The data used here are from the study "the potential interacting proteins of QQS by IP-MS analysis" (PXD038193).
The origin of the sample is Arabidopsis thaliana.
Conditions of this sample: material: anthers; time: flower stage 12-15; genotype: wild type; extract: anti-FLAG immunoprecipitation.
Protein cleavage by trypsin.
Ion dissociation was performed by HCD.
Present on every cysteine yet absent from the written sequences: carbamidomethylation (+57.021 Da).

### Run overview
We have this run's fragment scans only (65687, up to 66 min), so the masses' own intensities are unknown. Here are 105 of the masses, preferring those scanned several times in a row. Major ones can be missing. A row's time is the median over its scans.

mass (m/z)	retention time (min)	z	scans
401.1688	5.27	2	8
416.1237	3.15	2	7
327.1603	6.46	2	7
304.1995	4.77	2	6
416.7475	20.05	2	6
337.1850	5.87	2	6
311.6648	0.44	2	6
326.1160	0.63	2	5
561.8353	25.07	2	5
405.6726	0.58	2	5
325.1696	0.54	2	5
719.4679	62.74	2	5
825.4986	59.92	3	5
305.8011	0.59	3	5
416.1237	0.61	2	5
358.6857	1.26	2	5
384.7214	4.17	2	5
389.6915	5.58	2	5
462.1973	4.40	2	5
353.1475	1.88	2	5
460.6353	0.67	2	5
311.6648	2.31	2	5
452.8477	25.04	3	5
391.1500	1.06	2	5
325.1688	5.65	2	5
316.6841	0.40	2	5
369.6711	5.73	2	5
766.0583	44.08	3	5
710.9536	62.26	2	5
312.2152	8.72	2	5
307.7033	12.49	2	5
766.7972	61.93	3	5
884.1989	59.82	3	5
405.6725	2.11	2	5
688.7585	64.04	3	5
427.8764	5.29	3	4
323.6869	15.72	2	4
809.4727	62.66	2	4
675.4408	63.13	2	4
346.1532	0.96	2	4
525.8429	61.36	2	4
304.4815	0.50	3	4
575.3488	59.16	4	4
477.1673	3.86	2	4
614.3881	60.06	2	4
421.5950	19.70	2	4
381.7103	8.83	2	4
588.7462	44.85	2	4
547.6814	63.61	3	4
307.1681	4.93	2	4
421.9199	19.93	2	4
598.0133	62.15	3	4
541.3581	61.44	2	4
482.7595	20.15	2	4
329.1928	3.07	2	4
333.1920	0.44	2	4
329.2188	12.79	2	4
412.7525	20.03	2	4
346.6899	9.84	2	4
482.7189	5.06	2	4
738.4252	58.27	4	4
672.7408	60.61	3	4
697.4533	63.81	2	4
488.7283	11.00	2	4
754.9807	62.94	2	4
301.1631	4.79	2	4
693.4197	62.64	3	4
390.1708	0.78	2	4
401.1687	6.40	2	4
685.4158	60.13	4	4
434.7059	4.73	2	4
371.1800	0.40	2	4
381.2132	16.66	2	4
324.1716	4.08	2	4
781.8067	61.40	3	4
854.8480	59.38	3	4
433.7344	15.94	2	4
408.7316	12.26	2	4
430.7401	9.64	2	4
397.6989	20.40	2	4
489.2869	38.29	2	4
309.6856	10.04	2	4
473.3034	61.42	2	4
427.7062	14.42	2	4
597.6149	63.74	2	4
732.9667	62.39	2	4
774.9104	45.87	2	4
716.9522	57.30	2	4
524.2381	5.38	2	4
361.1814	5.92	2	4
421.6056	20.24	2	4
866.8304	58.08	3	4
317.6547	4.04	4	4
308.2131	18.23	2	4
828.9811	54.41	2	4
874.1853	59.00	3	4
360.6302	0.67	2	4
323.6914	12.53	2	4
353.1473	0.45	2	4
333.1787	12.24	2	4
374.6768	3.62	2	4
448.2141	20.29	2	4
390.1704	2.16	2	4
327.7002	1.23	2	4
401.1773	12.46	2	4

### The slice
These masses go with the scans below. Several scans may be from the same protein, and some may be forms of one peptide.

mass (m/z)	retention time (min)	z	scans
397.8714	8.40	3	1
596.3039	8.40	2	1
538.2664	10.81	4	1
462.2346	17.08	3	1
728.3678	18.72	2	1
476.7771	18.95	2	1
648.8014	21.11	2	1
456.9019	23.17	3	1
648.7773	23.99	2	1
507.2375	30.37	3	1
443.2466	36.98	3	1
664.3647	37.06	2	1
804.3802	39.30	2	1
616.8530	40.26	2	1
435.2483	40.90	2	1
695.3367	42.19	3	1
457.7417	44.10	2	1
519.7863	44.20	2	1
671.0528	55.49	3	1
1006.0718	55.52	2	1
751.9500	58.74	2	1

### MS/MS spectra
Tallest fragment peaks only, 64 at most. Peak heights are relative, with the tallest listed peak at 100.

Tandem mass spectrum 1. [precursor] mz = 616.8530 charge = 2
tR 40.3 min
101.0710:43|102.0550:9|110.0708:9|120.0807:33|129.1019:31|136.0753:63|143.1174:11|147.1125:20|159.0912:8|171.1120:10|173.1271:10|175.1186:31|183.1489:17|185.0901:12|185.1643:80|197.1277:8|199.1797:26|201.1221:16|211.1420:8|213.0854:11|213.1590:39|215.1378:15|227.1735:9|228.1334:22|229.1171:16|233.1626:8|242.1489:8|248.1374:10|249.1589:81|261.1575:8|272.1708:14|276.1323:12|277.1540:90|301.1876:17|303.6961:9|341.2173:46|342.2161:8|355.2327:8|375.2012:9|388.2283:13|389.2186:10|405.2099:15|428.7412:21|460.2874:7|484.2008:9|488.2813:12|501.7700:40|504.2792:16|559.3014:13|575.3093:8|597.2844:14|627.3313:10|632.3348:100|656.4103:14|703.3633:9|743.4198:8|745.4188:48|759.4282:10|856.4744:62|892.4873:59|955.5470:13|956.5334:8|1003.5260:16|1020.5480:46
Possible sequences:
1. IVQFLGAVTER [secure]
Source protein: Serine/threonine-protein kinase VIK (VIK, Q9XI87)
Peak annotations:
ion	m/z
y1	175.1186
y3	405.2099
y4	504.2792
y5	575.3093
y6	632.3348
y7	745.4188
y8	892.4873
y9	1020.5480
b2	213.1590
b3	341.2173
b4	488.2813
y9-17	1003.5260
y9-18^2+	501.7700
a2	185.1643
a4	460.2874
internal LG-28	143.1174
internal LG	171.1120
internal VT-28	173.1271
internal VT	201.1221
internal VQ	228.1334
internal FL-28	233.1626
internal LGA	242.1489
internal QF-28	248.1374
internal FL	261.1575
internal QF	276.1323
internal VQF	375.2012
internal QFL	389.2186
Q immonium	101.0710
E immonium	102.0550
F immonium	120.0807

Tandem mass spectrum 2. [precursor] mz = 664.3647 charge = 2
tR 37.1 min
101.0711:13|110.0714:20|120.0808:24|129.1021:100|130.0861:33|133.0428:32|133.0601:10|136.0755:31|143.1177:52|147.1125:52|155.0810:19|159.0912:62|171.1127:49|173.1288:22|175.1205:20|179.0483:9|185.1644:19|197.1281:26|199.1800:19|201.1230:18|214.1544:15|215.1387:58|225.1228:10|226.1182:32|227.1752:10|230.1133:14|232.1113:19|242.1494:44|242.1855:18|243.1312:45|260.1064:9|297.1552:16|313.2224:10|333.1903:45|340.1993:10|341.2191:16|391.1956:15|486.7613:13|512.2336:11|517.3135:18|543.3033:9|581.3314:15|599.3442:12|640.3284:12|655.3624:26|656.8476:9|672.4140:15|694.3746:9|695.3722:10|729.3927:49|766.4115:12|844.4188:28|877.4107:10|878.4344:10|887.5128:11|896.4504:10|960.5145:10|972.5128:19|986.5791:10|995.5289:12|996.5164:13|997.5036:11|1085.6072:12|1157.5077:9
Possible sequences:
1. ELLKDPDALWK [secure]
Source protein: Glucose-6-phosphate isomerase 1, chloroplastic (PGI1, Q8H103)
Peak annotations:
ion	m/z
y1	147.1125
y2	333.1903
y4	517.3135
y6	729.3927
y7	844.4188
y8	972.5128
y8^2+	486.7613
y9	1085.6072
y9^2+	543.3033
b2	243.1312
b5	599.3442
y1-18	129.1021
y1-17	130.0861
b2-18	225.1228
b5-18	581.3314
a2	215.1387
precursor-18^2+	655.3624
W immonium	159.0912

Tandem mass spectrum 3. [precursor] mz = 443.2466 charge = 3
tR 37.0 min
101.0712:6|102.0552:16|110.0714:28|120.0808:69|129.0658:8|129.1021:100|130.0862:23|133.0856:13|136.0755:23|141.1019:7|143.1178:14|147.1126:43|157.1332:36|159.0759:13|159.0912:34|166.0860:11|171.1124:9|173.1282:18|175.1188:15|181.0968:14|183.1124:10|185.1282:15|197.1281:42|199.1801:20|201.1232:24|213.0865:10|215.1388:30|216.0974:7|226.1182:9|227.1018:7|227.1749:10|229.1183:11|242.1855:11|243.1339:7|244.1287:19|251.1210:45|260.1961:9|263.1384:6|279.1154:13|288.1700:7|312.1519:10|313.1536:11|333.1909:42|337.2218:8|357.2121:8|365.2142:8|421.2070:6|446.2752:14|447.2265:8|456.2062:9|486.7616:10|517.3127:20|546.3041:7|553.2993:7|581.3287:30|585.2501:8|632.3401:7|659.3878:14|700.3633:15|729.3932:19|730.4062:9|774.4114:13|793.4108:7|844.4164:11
Same neutral mass as scan 2, in a different charge state and at about the same time. The peaks in common include that scan's b2, y1, y2, y4, y6, y7 and y8^2+.
Possible sequences:
1. ELLKDPDALWK [secure]
Source protein: Glucose-6-phosphate isomerase 1, chloroplastic (PGI1, Q8H103)
Peak annotations:
ion	m/z
y1	147.1126
y2	333.1909
y3	446.2752
y4	517.3127
y5	632.3401
y6	729.3932
y7	844.4164
y8^2+	486.7616
b2	243.1339
y1-18	129.1021
y1-17	130.0862
b5-18	581.3287
b7-18	793.4108
a1	102.0552
a2	215.1388
internal LKD	357.2121
internal KDPD	456.2062
W immonium	159.0912

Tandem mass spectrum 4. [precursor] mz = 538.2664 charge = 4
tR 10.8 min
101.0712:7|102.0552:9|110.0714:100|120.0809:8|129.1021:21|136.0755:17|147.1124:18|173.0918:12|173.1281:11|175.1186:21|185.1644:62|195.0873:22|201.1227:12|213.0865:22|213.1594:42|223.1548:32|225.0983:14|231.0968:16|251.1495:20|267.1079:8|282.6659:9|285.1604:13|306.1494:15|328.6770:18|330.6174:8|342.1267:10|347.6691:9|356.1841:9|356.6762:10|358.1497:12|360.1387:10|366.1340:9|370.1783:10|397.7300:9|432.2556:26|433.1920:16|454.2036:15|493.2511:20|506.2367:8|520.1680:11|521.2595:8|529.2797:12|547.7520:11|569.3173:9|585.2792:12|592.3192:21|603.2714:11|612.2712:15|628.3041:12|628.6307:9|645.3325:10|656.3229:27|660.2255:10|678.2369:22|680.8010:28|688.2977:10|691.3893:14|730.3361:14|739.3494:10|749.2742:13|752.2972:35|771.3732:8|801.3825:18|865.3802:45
Possible sequences:
1. HIQNVVVHEGEHDSHGSIR [secure]
Source protein: AT4G23670 protein (At4g23670, Q9SUR0)
Peak annotations:
ion	m/z
y1	175.1186
y4	432.2556
y5	569.3173
y5^2+	285.1604
y6^2+	328.6770
y7	771.3732
y10^2+	547.7520
y11^2+	612.2712
y12^2+	680.8010
y12^3+	454.2036
y13^2+	730.3361
b2	251.1495
b4	493.2511
b5	592.3192
b6	691.3893
y11-18^2+	603.2714
b13-17^2+	739.3494
a2	223.1548
Q immonium	101.0712
E immonium	102.0552
H immonium	110.0714

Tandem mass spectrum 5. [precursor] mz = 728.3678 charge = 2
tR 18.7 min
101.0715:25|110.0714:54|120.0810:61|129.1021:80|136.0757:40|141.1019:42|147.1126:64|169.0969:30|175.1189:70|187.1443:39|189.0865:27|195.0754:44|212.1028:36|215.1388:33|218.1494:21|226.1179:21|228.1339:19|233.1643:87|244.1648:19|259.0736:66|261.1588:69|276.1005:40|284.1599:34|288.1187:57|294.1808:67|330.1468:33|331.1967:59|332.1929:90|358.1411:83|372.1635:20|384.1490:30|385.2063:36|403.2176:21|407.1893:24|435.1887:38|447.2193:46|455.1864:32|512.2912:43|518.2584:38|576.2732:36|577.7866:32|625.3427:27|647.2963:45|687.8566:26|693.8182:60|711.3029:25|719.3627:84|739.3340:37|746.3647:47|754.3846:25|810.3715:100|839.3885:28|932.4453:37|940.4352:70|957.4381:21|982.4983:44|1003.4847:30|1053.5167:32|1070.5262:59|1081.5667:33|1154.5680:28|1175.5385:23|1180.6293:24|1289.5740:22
Possible sequences:
1. QM(+15.99)VVDIEGHVNKA [secure]
Source protein: AT4G23670 protein (At4g23670, Q9SUR0)
Peak annotations:
ion	m/z
y2	218.1494
y3	332.1929
y6	625.3427
y7	754.3846
y9	982.4983
y10	1081.5667
y11	1180.6293
b2	276.1005
b2-64	212.1028
b2-17	259.0736
b3-17	358.1411
a1	101.0715
precursor-18^2+	719.3627
H immonium	110.0714

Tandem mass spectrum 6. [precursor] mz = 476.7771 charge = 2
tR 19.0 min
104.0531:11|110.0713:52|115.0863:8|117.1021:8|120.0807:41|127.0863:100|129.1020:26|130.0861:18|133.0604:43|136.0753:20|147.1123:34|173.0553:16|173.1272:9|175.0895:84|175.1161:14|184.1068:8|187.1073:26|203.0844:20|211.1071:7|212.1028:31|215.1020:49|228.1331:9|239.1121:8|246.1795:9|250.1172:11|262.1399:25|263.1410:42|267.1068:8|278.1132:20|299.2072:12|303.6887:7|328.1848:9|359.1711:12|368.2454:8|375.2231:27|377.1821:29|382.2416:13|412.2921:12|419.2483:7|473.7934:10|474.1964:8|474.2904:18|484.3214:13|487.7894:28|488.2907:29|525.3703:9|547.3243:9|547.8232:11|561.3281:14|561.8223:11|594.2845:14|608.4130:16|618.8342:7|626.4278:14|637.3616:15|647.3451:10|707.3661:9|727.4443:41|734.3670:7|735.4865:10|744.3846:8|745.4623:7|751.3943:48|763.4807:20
Possible sequences:
1. HEVDLLVK [probable]
Source protein: Serine/threonine-protein kinase VIK (VIK, Q9XI87)
Peak annotations:
ion	m/z
y1	147.1123
y2	246.1795
b2	267.1068
b5	594.2845
b6	707.3661
y1-18	129.1020
y1-17	130.0861
a2	239.1121
H immonium	110.0713

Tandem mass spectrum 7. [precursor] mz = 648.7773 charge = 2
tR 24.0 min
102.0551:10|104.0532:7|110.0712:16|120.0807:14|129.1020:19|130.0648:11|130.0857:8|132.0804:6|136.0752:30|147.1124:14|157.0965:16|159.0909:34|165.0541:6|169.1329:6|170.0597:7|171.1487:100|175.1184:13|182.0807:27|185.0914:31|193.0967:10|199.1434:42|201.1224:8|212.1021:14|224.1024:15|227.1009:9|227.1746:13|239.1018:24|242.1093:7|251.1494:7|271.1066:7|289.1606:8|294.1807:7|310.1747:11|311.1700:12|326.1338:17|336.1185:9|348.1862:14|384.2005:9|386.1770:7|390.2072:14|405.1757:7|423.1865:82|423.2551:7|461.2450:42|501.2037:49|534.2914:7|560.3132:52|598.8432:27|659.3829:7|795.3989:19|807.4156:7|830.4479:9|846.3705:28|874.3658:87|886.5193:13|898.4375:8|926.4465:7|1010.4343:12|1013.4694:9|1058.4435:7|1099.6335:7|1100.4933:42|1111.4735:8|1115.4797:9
Possible sequences:
1. RNDDFPEPSGY [secure]
Source protein: AT4G23670 protein (At4g23670, Q9SUR0)
Peak annotations:
ion	m/z
y1	182.0807
y2	239.1018
y3	326.1338
y4	423.1865
b3	386.1770
b4	501.2037
b7	874.3658
b9	1058.4435
b10	1115.4797
y4-18	405.1757
a7	846.3705
E immonium	102.0551
F immonium	120.0807
Y immonium	136.0752

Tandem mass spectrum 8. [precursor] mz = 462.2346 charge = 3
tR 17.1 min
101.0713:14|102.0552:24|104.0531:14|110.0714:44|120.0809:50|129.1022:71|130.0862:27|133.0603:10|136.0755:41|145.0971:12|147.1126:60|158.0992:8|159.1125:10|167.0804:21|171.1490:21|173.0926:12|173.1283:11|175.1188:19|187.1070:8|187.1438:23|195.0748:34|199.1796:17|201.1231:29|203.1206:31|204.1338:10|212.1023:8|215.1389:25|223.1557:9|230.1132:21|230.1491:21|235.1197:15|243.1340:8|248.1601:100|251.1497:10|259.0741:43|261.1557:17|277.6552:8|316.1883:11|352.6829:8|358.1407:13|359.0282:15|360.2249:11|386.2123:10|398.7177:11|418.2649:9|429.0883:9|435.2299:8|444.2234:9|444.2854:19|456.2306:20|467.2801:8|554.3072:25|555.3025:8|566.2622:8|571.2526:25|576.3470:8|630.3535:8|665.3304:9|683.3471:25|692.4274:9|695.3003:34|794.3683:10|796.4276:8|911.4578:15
Relative to scan 5, this peptide measures about 71.04 Da lighter. Moved by the same mass: that scan's y2 to 147.1126 (y1 here), y3 to 261.1557 (y2 here), y6 to 554.3072 (y5 here), y7 to 683.3471 (y6 here), y9 to 911.4578 (y8 here).
Possible sequences:
1. QM(+15.99)VVDIEGHVNK [secure]
Source protein: AT4G23670 protein (At4g23670, Q9SUR0)
Peak annotations:
ion	m/z
y1	147.1126
y2	261.1557
y3	360.2249
y5	554.3072
y5^2+	277.6552
y6	683.3471
y7	796.4276
y7^2+	398.7177
y8	911.4578
y8^2+	456.2306
y10^2+	555.3025
y1-18	129.1022
y1-17	130.0862
y6-18	665.3304
b2-64	212.1023
b2-17	259.0741
b3-17	358.1407
b5-18	571.2526
a1	101.0713
E immonium	102.0552
M immonium	104.0531
H immonium	110.0714

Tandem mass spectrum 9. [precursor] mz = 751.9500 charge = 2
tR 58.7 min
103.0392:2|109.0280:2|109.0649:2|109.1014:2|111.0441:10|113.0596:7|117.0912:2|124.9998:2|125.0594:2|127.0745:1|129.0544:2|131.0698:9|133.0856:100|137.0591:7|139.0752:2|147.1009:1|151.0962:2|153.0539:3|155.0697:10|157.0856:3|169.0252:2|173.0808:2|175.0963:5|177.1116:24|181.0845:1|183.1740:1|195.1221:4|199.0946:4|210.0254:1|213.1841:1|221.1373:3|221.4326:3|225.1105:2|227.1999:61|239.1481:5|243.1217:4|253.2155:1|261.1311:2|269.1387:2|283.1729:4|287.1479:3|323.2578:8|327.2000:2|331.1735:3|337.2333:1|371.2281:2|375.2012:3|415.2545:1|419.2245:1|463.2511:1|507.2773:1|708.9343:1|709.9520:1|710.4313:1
Possible sequences: unidentified

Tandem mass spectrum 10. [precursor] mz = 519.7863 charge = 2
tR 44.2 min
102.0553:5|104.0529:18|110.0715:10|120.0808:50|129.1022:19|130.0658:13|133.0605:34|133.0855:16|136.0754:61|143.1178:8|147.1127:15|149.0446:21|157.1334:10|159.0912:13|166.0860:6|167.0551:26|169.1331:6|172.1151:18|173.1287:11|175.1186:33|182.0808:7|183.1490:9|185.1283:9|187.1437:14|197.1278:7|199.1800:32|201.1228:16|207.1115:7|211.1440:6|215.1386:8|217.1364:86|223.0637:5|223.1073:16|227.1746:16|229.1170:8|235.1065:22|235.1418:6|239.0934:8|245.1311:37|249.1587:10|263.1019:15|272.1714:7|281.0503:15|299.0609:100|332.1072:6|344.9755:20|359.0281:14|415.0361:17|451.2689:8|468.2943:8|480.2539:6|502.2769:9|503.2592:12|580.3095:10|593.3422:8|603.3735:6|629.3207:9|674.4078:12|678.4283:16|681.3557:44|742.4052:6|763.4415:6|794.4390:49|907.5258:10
Possible sequences:
1. MLITEYLR [secure]
Source protein: Serine/threonine-protein kinase VIK (VIK, Q9XI87)
Peak annotations:
ion	m/z
y1	175.1186
y3	451.2689
y4	580.3095
y5	681.3557
y6	794.4390
y7	907.5258
b2	245.1311
a2	217.1364
E immonium	102.0553
M immonium	104.0529
Y immonium	136.0754

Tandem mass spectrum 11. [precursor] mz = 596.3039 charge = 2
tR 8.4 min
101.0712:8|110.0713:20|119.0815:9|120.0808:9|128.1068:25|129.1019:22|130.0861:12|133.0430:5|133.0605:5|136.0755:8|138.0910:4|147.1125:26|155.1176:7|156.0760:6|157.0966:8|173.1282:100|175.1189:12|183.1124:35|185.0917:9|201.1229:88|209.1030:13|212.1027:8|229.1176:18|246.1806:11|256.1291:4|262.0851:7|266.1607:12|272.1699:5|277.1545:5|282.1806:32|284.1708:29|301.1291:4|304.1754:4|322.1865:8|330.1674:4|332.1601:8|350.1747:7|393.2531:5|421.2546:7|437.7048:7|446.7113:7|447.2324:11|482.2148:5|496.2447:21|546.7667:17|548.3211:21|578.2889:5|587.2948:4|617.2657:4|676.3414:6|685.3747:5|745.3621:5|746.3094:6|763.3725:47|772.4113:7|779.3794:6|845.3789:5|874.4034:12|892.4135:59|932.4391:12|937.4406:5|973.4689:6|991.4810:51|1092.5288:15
Possible sequences:
1. VTVESQTYHK [secure]
Source protein: LIM domain-containing protein WLIM2b (WLIM2B, Q9M047)
Peak annotations:
ion	m/z
y1	147.1125
y2	284.1708
y3	447.2324
y5	676.3414
y6	763.3725
y7	892.4135
y7^2+	446.7113
y8	991.4810
y8^2+	496.2447
y9	1092.5288
y9^2+	546.7667
b2	201.1229
y1-18	129.1019
y1-17	130.0861
y2-18	266.1607
y7-18	874.4034
y7-18^2+	437.7048
y8-18	973.4689
b2-18	183.1124
b3-18	282.1806
a2	173.1282
precursor-18^2+	587.2948
internal VE	229.1176
internal YH	301.1291
internal TVE	330.1674
Q immonium	101.0712
H immonium	110.0713
Y immonium	136.0755

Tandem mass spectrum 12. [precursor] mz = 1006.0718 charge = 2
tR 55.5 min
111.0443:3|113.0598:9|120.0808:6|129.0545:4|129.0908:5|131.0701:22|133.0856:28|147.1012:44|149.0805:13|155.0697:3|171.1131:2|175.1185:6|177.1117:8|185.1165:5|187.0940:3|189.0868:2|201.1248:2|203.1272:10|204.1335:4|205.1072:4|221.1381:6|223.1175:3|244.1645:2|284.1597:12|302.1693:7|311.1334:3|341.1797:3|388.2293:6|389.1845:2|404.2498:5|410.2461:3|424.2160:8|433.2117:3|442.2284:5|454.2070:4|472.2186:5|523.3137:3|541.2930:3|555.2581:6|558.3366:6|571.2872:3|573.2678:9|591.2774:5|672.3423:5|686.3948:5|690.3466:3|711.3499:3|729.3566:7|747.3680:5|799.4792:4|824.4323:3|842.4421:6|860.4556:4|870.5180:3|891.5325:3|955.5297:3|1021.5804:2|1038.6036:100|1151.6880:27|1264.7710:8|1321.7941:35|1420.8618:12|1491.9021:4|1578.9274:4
Possible sequences:
1. TSIMSAVGLLPAALQGINVR [secure]
Source protein: Glucose-6-phosphate isomerase 1, chloroplastic (PGI1, Q8H103)
Peak annotations:
ion	m/z
y1	175.1185
y3	388.2293
y5	558.3366
y6	686.3948
y7	799.4792
y8	870.5180
y10	1038.6036
y11	1151.6880
y12	1264.7710
y13	1321.7941
y14	1420.8618
y15	1491.9021
y16	1578.9274
b2	189.0868
b3	302.1693
b4	433.2117
b6	591.2774
b7	690.3466
b8	747.3680
b9	860.4556
y10-17	1021.5804
b3-18	284.1597
b6-18	573.2678
b7-18	672.3423
b8-18	729.3566
b9-18	842.4421
internal AV	171.1131
internal SI	201.1248
internal MSAV	389.1845

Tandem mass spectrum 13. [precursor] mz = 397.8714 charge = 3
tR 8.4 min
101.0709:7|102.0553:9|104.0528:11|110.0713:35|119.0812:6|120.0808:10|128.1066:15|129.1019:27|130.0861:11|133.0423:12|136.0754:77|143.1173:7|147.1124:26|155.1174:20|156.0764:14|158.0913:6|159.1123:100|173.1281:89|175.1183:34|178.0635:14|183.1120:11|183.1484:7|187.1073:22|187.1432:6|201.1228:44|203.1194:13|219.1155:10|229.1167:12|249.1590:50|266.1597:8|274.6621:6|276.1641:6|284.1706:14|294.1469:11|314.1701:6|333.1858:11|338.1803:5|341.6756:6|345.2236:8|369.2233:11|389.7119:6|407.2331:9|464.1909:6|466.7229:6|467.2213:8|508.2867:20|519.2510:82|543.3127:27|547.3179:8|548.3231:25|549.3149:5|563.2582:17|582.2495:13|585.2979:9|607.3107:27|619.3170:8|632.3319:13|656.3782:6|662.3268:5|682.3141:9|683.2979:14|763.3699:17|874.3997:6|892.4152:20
Same neutral mass as scan 11, at another charge and at about the same time. Recurring here: scan 11's b2, y1, y2, y6 and y7.
Possible sequences:
1. VTVESQTYHK [secure]
Source protein: LIM domain-containing protein WLIM2b (WLIM2B, Q9M047)
Peak annotations:
ion	m/z
y1	147.1124
y2	284.1706
y6	763.3699
y7	892.4152
b2	201.1228
y1-18	129.1019
y1-17	130.0861
y2-18	266.1597
y7-18	874.3997
b2-18	183.1120
a2	173.1281
Q immonium	101.0709
E immonium	102.0553
H immonium	110.0713
Y immonium	136.0754

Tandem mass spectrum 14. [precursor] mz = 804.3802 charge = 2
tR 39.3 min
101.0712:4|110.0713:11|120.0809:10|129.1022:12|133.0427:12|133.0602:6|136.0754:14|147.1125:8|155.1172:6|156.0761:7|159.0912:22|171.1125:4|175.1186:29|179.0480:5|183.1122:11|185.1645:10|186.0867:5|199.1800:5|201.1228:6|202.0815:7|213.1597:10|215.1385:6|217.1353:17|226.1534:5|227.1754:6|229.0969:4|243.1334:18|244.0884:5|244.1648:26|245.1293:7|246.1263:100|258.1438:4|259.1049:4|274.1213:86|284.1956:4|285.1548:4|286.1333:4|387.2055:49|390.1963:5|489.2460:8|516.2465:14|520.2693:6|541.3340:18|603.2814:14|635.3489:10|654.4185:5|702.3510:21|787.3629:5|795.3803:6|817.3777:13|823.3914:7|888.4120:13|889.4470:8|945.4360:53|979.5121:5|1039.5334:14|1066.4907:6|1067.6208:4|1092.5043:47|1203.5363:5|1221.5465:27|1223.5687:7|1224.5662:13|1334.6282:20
Possible sequences:
1. CLLEFGADVNAQDR [secure]
Source protein: Serine/threonine-protein kinase VIK (VIK, Q9XI87)
Peak annotations:
ion	m/z
y1	175.1186
y5	603.2814
y6	702.3510
y7	817.3777
y8	888.4120
y9	945.4360
y10	1092.5043
y11	1221.5465
y12	1334.6282
b2	274.1213
b3	387.2055
b4	516.2465
y11-18	1203.5363
a1	133.0427
a2	246.1263
internal NA	186.0867
internal LL-28	199.1800
internal LE-28	215.1385
internal LL	227.1754
internal LE	243.1334
internal VNA	285.1548
Q immonium	101.0712
F immonium	120.0809

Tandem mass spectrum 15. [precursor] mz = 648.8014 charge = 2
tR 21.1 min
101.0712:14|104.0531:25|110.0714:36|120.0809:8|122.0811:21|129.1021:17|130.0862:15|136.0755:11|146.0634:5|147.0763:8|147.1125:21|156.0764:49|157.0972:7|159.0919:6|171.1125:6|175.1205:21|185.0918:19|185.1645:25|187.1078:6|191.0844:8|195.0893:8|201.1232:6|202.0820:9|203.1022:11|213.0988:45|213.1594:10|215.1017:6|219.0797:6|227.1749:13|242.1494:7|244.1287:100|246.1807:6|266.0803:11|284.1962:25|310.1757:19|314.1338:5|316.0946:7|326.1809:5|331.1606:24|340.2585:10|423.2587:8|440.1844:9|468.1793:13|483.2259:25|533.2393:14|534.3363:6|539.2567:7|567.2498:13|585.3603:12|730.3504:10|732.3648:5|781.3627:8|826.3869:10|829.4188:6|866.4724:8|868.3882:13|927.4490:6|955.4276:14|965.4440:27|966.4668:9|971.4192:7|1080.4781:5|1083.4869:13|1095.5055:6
Possible sequences:
1. SENHVFADAIGH [secure]
Source protein: AT4G23670 protein (At4g23670, Q9SUR0)
Peak annotations:
ion	m/z
y1	156.0764
y2	213.0988
y3	326.1809
y7	730.3504
y8	829.4188
y9	966.4668
b4	468.1793
b5	567.2498
b9	971.4192
y2-18	195.0893
a4	440.1844
a5	539.2567
internal AIG	242.1494
H immonium	110.0714
F immonium	120.0809

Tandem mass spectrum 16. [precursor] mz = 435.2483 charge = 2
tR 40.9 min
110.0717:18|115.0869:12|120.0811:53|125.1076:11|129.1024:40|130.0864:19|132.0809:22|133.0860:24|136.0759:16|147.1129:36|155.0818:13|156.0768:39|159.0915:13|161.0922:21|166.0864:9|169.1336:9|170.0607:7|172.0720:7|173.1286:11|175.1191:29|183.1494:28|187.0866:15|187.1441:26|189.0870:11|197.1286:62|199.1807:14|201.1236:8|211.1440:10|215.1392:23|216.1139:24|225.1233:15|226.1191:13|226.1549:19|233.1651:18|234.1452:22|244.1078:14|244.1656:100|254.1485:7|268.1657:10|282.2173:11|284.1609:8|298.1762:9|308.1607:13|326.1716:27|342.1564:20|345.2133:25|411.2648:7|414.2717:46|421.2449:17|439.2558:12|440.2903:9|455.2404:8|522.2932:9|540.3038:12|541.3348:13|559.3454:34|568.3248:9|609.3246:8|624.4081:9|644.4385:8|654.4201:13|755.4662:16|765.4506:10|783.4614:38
Possible sequences:
1. TSLILWH [favoured]
Source protein: Serine/threonine-protein kinase VIK (VIK, Q9XI87), if the peptide is right
Peak annotations:
ion	m/z
y1	156.0768
y2	342.1564
y3	455.2404
y4	568.3248
b2	189.0870
b3-18	284.1609
a2	161.0922
H immonium	110.0717
W immonium	159.0915

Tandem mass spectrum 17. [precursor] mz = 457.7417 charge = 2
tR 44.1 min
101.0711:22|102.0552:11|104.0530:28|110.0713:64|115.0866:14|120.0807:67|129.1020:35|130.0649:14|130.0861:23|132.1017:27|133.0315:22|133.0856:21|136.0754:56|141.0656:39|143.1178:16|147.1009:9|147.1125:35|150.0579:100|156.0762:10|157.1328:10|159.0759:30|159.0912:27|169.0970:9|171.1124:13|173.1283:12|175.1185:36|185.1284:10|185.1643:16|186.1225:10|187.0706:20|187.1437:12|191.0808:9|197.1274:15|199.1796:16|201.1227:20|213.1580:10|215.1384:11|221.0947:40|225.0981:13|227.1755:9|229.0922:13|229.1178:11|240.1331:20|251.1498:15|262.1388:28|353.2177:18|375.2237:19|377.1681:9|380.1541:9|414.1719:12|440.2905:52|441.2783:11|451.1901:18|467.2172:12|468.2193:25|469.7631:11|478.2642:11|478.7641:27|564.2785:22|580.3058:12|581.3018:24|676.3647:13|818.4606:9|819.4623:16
Possible sequences:
1. NNPAALLAM [secure]
Source protein: Glucose-6-phosphate isomerase 1, chloroplastic (PGI1, Q8H103)
Peak annotations:
ion	m/z
y1	150.0579
y2	221.0947
b2	229.0922
b5	468.2193
b6	581.3018
b4-17	380.1541
b5-17	451.1901
b6-17	564.2785
internal PAA	240.1331
internal PAAL	353.2177
M immonium	104.0530

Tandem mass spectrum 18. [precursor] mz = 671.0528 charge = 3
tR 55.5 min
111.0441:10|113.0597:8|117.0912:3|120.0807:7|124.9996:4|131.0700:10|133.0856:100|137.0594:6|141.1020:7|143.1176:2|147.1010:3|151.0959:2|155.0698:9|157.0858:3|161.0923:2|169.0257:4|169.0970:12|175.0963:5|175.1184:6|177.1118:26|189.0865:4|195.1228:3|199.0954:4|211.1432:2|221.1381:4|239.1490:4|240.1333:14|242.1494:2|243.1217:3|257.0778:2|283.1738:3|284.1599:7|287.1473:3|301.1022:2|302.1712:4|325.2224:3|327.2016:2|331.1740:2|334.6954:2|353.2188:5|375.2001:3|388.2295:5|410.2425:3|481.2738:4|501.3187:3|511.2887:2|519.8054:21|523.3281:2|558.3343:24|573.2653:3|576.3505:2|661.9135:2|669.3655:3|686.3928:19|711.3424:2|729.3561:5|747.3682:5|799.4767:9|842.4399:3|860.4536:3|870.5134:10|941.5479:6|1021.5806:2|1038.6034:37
Same neutral mass as scan 12, at another charge and at about the same time. Recurring here: that scan's b9, y1, y3, y5, y6, y7, y8 and y10.
Possible sequences:
1. TSIMSAVGLLPAALQGINVR [secure]
Source protein: Glucose-6-phosphate isomerase 1, chloroplastic (PGI1, Q8H103)
Peak annotations:
ion	m/z
y1	175.1184
y3	388.2295
y4	501.3187
y5	558.3343
y6	686.3928
y7	799.4767
y8	870.5134
y9	941.5479
y10	1038.6034
y10^2+	519.8054
y11^2+	576.3505
b2	189.0865
b3	302.1712
b8	747.3682
b9	860.4536
y6-17	669.3655
y10-17	1021.5806
y10-17^2+	511.2887
b3-18	284.1599
b6-18	573.2653
b8-18	729.3561
b9-18	842.4399
a2	161.0923
internal PAA	240.1333
internal INV	327.2016
internal LPAA	353.2188
internal PAALQ	481.2738

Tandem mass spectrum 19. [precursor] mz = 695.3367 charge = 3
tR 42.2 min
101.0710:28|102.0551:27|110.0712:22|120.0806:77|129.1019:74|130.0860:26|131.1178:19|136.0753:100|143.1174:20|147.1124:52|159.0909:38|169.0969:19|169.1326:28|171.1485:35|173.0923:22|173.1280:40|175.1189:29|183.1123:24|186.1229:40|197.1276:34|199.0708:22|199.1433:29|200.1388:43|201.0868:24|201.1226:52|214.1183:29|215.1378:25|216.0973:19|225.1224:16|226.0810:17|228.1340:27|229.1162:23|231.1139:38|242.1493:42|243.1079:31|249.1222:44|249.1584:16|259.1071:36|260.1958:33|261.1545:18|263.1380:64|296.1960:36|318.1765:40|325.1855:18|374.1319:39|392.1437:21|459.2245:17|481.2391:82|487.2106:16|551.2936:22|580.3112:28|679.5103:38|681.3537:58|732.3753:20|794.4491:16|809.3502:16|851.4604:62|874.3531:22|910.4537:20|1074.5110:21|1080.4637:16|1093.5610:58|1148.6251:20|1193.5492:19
Possible sequences:
1. EFDLDGNTVNQGLTVYGNK [secure]
Source protein: Glucose-6-phosphate isomerase 1, chloroplastic (PGI1, Q8H103)
Peak annotations:
ion	m/z
y1	147.1124
y2	261.1545
y3	318.1765
y4	481.2391
y5	580.3112
y6	681.3537
y8	851.4604
y10	1093.5610
b3	392.1437
y1-18	129.1019
y1-17	130.0860
b2-18	259.1071
b3-18	374.1319
b8-18	874.3531
a1	102.0551
a2	249.1222
Q immonium	101.0710
F immonium	120.0806
Y immonium	136.0753

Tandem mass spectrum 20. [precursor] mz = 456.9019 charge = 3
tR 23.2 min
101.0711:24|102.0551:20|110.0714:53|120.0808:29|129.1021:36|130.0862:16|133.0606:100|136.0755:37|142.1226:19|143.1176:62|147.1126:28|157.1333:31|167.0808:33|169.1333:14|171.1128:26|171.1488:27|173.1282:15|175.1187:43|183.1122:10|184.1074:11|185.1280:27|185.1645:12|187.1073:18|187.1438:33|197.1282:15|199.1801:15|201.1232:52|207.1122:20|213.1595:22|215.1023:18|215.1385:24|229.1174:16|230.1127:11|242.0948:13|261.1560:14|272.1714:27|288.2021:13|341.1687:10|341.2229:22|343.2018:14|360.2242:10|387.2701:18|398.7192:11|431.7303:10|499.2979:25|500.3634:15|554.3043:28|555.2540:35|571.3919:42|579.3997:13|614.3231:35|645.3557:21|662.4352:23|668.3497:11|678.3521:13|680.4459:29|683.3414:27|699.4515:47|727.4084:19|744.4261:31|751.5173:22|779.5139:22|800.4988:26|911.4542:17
Compared with scan 8, this peptide measures about 16.00 Da lighter. Recurring here: scan 8's y1, y2, y3, y5, y6, y7^2+ and y8.
Possible sequences:
1. QMVVDIEGHVNK [secure]
Source protein: AT4G23670 protein (At4g23670, Q9SUR0)
Peak annotations:
ion	m/z
y1	147.1126
y2	261.1560
y3	360.2242
y5	554.3043
y6	683.3414
y7^2+	398.7192
y8	911.4542
y1-18	129.1021
y1-17	130.0862
b2-18	242.0948
b5-18	555.2540
b6-18	668.3497
a1	101.0711
E immonium	102.0551
H immonium	110.0714
Looks chimeric with: ITQALVIR, 2+, precursor 457.29. Ions: y1 175.1187, b2 215.1385, y2 288.2021, y3 387.2701, y5 571.3919, y6 699.4515, y7 800.4988

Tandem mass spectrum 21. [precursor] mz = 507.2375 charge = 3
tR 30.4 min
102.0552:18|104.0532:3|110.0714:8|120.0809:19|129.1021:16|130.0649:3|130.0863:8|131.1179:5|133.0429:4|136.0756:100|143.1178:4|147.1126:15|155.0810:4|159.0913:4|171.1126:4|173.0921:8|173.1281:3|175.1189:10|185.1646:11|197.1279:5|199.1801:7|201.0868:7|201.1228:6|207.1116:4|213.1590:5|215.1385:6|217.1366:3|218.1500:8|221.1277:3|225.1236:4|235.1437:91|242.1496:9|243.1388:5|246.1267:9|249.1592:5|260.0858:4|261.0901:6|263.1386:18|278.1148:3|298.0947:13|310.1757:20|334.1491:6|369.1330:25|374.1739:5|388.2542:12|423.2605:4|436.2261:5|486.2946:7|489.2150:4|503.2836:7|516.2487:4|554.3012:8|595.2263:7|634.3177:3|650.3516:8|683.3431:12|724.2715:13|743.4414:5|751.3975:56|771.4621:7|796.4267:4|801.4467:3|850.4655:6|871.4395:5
Possible sequences:
1. CHAPEEIEMIYK [secure]
Source protein: Glucose-6-phosphate isomerase 1, chloroplastic (PGI1, Q8H103)
Peak annotations:
ion	m/z
y1	147.1126
y2	310.1757
y3	423.2605
y4	554.3012
y5	683.3431
y6	796.4267
b2	298.0947
b3	369.1330
b5	595.2263
b6	724.2715
y1-18	129.1021
y1-17	130.0863
a1	133.0429
internal IEM	374.1739
E immonium	102.0552
M immonium	104.0532
H immonium	110.0714
Y immonium	136.0756
Looks chimeric with: YVTFDGLAK, 2+, precursor 507.27. Ions: y2 218.1500, b2 263.1386, y4 388.2542, y5 503.2836, y6 650.3516, y7 751.3975, y8 850.4655

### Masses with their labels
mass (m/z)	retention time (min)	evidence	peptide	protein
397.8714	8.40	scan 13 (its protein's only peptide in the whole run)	VTVESQTYHK	WLIM2B (rests on one peptide)
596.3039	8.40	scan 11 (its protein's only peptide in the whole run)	VTVESQTYHK	WLIM2B (rests on one peptide)
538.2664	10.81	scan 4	HIQNVVVHEGEHDSHGSIR	AT4G23670 protein (Q9SUR0)
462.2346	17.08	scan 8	QM(+15.99)VVDIEGHVNK	AT4G23670 protein (Q9SUR0)
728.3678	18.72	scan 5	QM(+15.99)VVDIEGHVNKA	AT4G23670 protein (Q9SUR0)
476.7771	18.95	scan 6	HEVDLLVK	VIK
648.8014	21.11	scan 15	SENHVFADAIGH	AT4G23670 protein (Q9SUR0)
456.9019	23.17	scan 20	QMVVDIEGHVNK	AT4G23670 protein (Q9SUR0)
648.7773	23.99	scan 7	RNDDFPEPSGY	AT4G23670 protein (Q9SUR0)
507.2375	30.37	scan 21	CHAPEEIEMIYK	PGI1
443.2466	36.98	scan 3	ELLKDPDALWK	PGI1
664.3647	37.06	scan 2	ELLKDPDALWK	PGI1
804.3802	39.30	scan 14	CLLEFGADVNAQDR	VIK
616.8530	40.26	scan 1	IVQFLGAVTER	VIK
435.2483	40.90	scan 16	TSLILWH (uncertain)	VIK, if the peptide is right
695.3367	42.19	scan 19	EFDLDGNTVNQGLTVYGNK	PGI1
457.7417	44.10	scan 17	NNPAALLAM	PGI1
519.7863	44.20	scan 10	MLITEYLR	VIK
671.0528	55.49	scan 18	TSIMSAVGLLPAALQGINVR	PGI1
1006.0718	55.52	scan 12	TSIMSAVGLLPAALQGINVR	PGI1
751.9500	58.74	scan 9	not assigned	-

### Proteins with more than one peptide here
- Scans 1, 6, 10 and 14: 4 peptides of Serine/threonine-protein kinase VIK (VIK, Q9XI87). These scans cover residues 89-102, 207-214, 220-230 and 234-241 of its 438 residues. Scan 16 may belong here too.
- Scans 2, 3, 12, 17, 18, 19 and 21: 5 peptides of Glucose-6-phosphate isomerase 1, chloroplastic (PGI1, Q8H103). These scans cover residues 66-76, 309-328, 348-356, 397-415 and 564-575 of its 613 residues.
- Scans 4, 5, 7, 8, 15 and 20: 5 peptides of AT4G23670 protein (At4g23670, Q9SUR0). These scans cover residues 26-56, 123-133 and 139-151 of its 151 residues.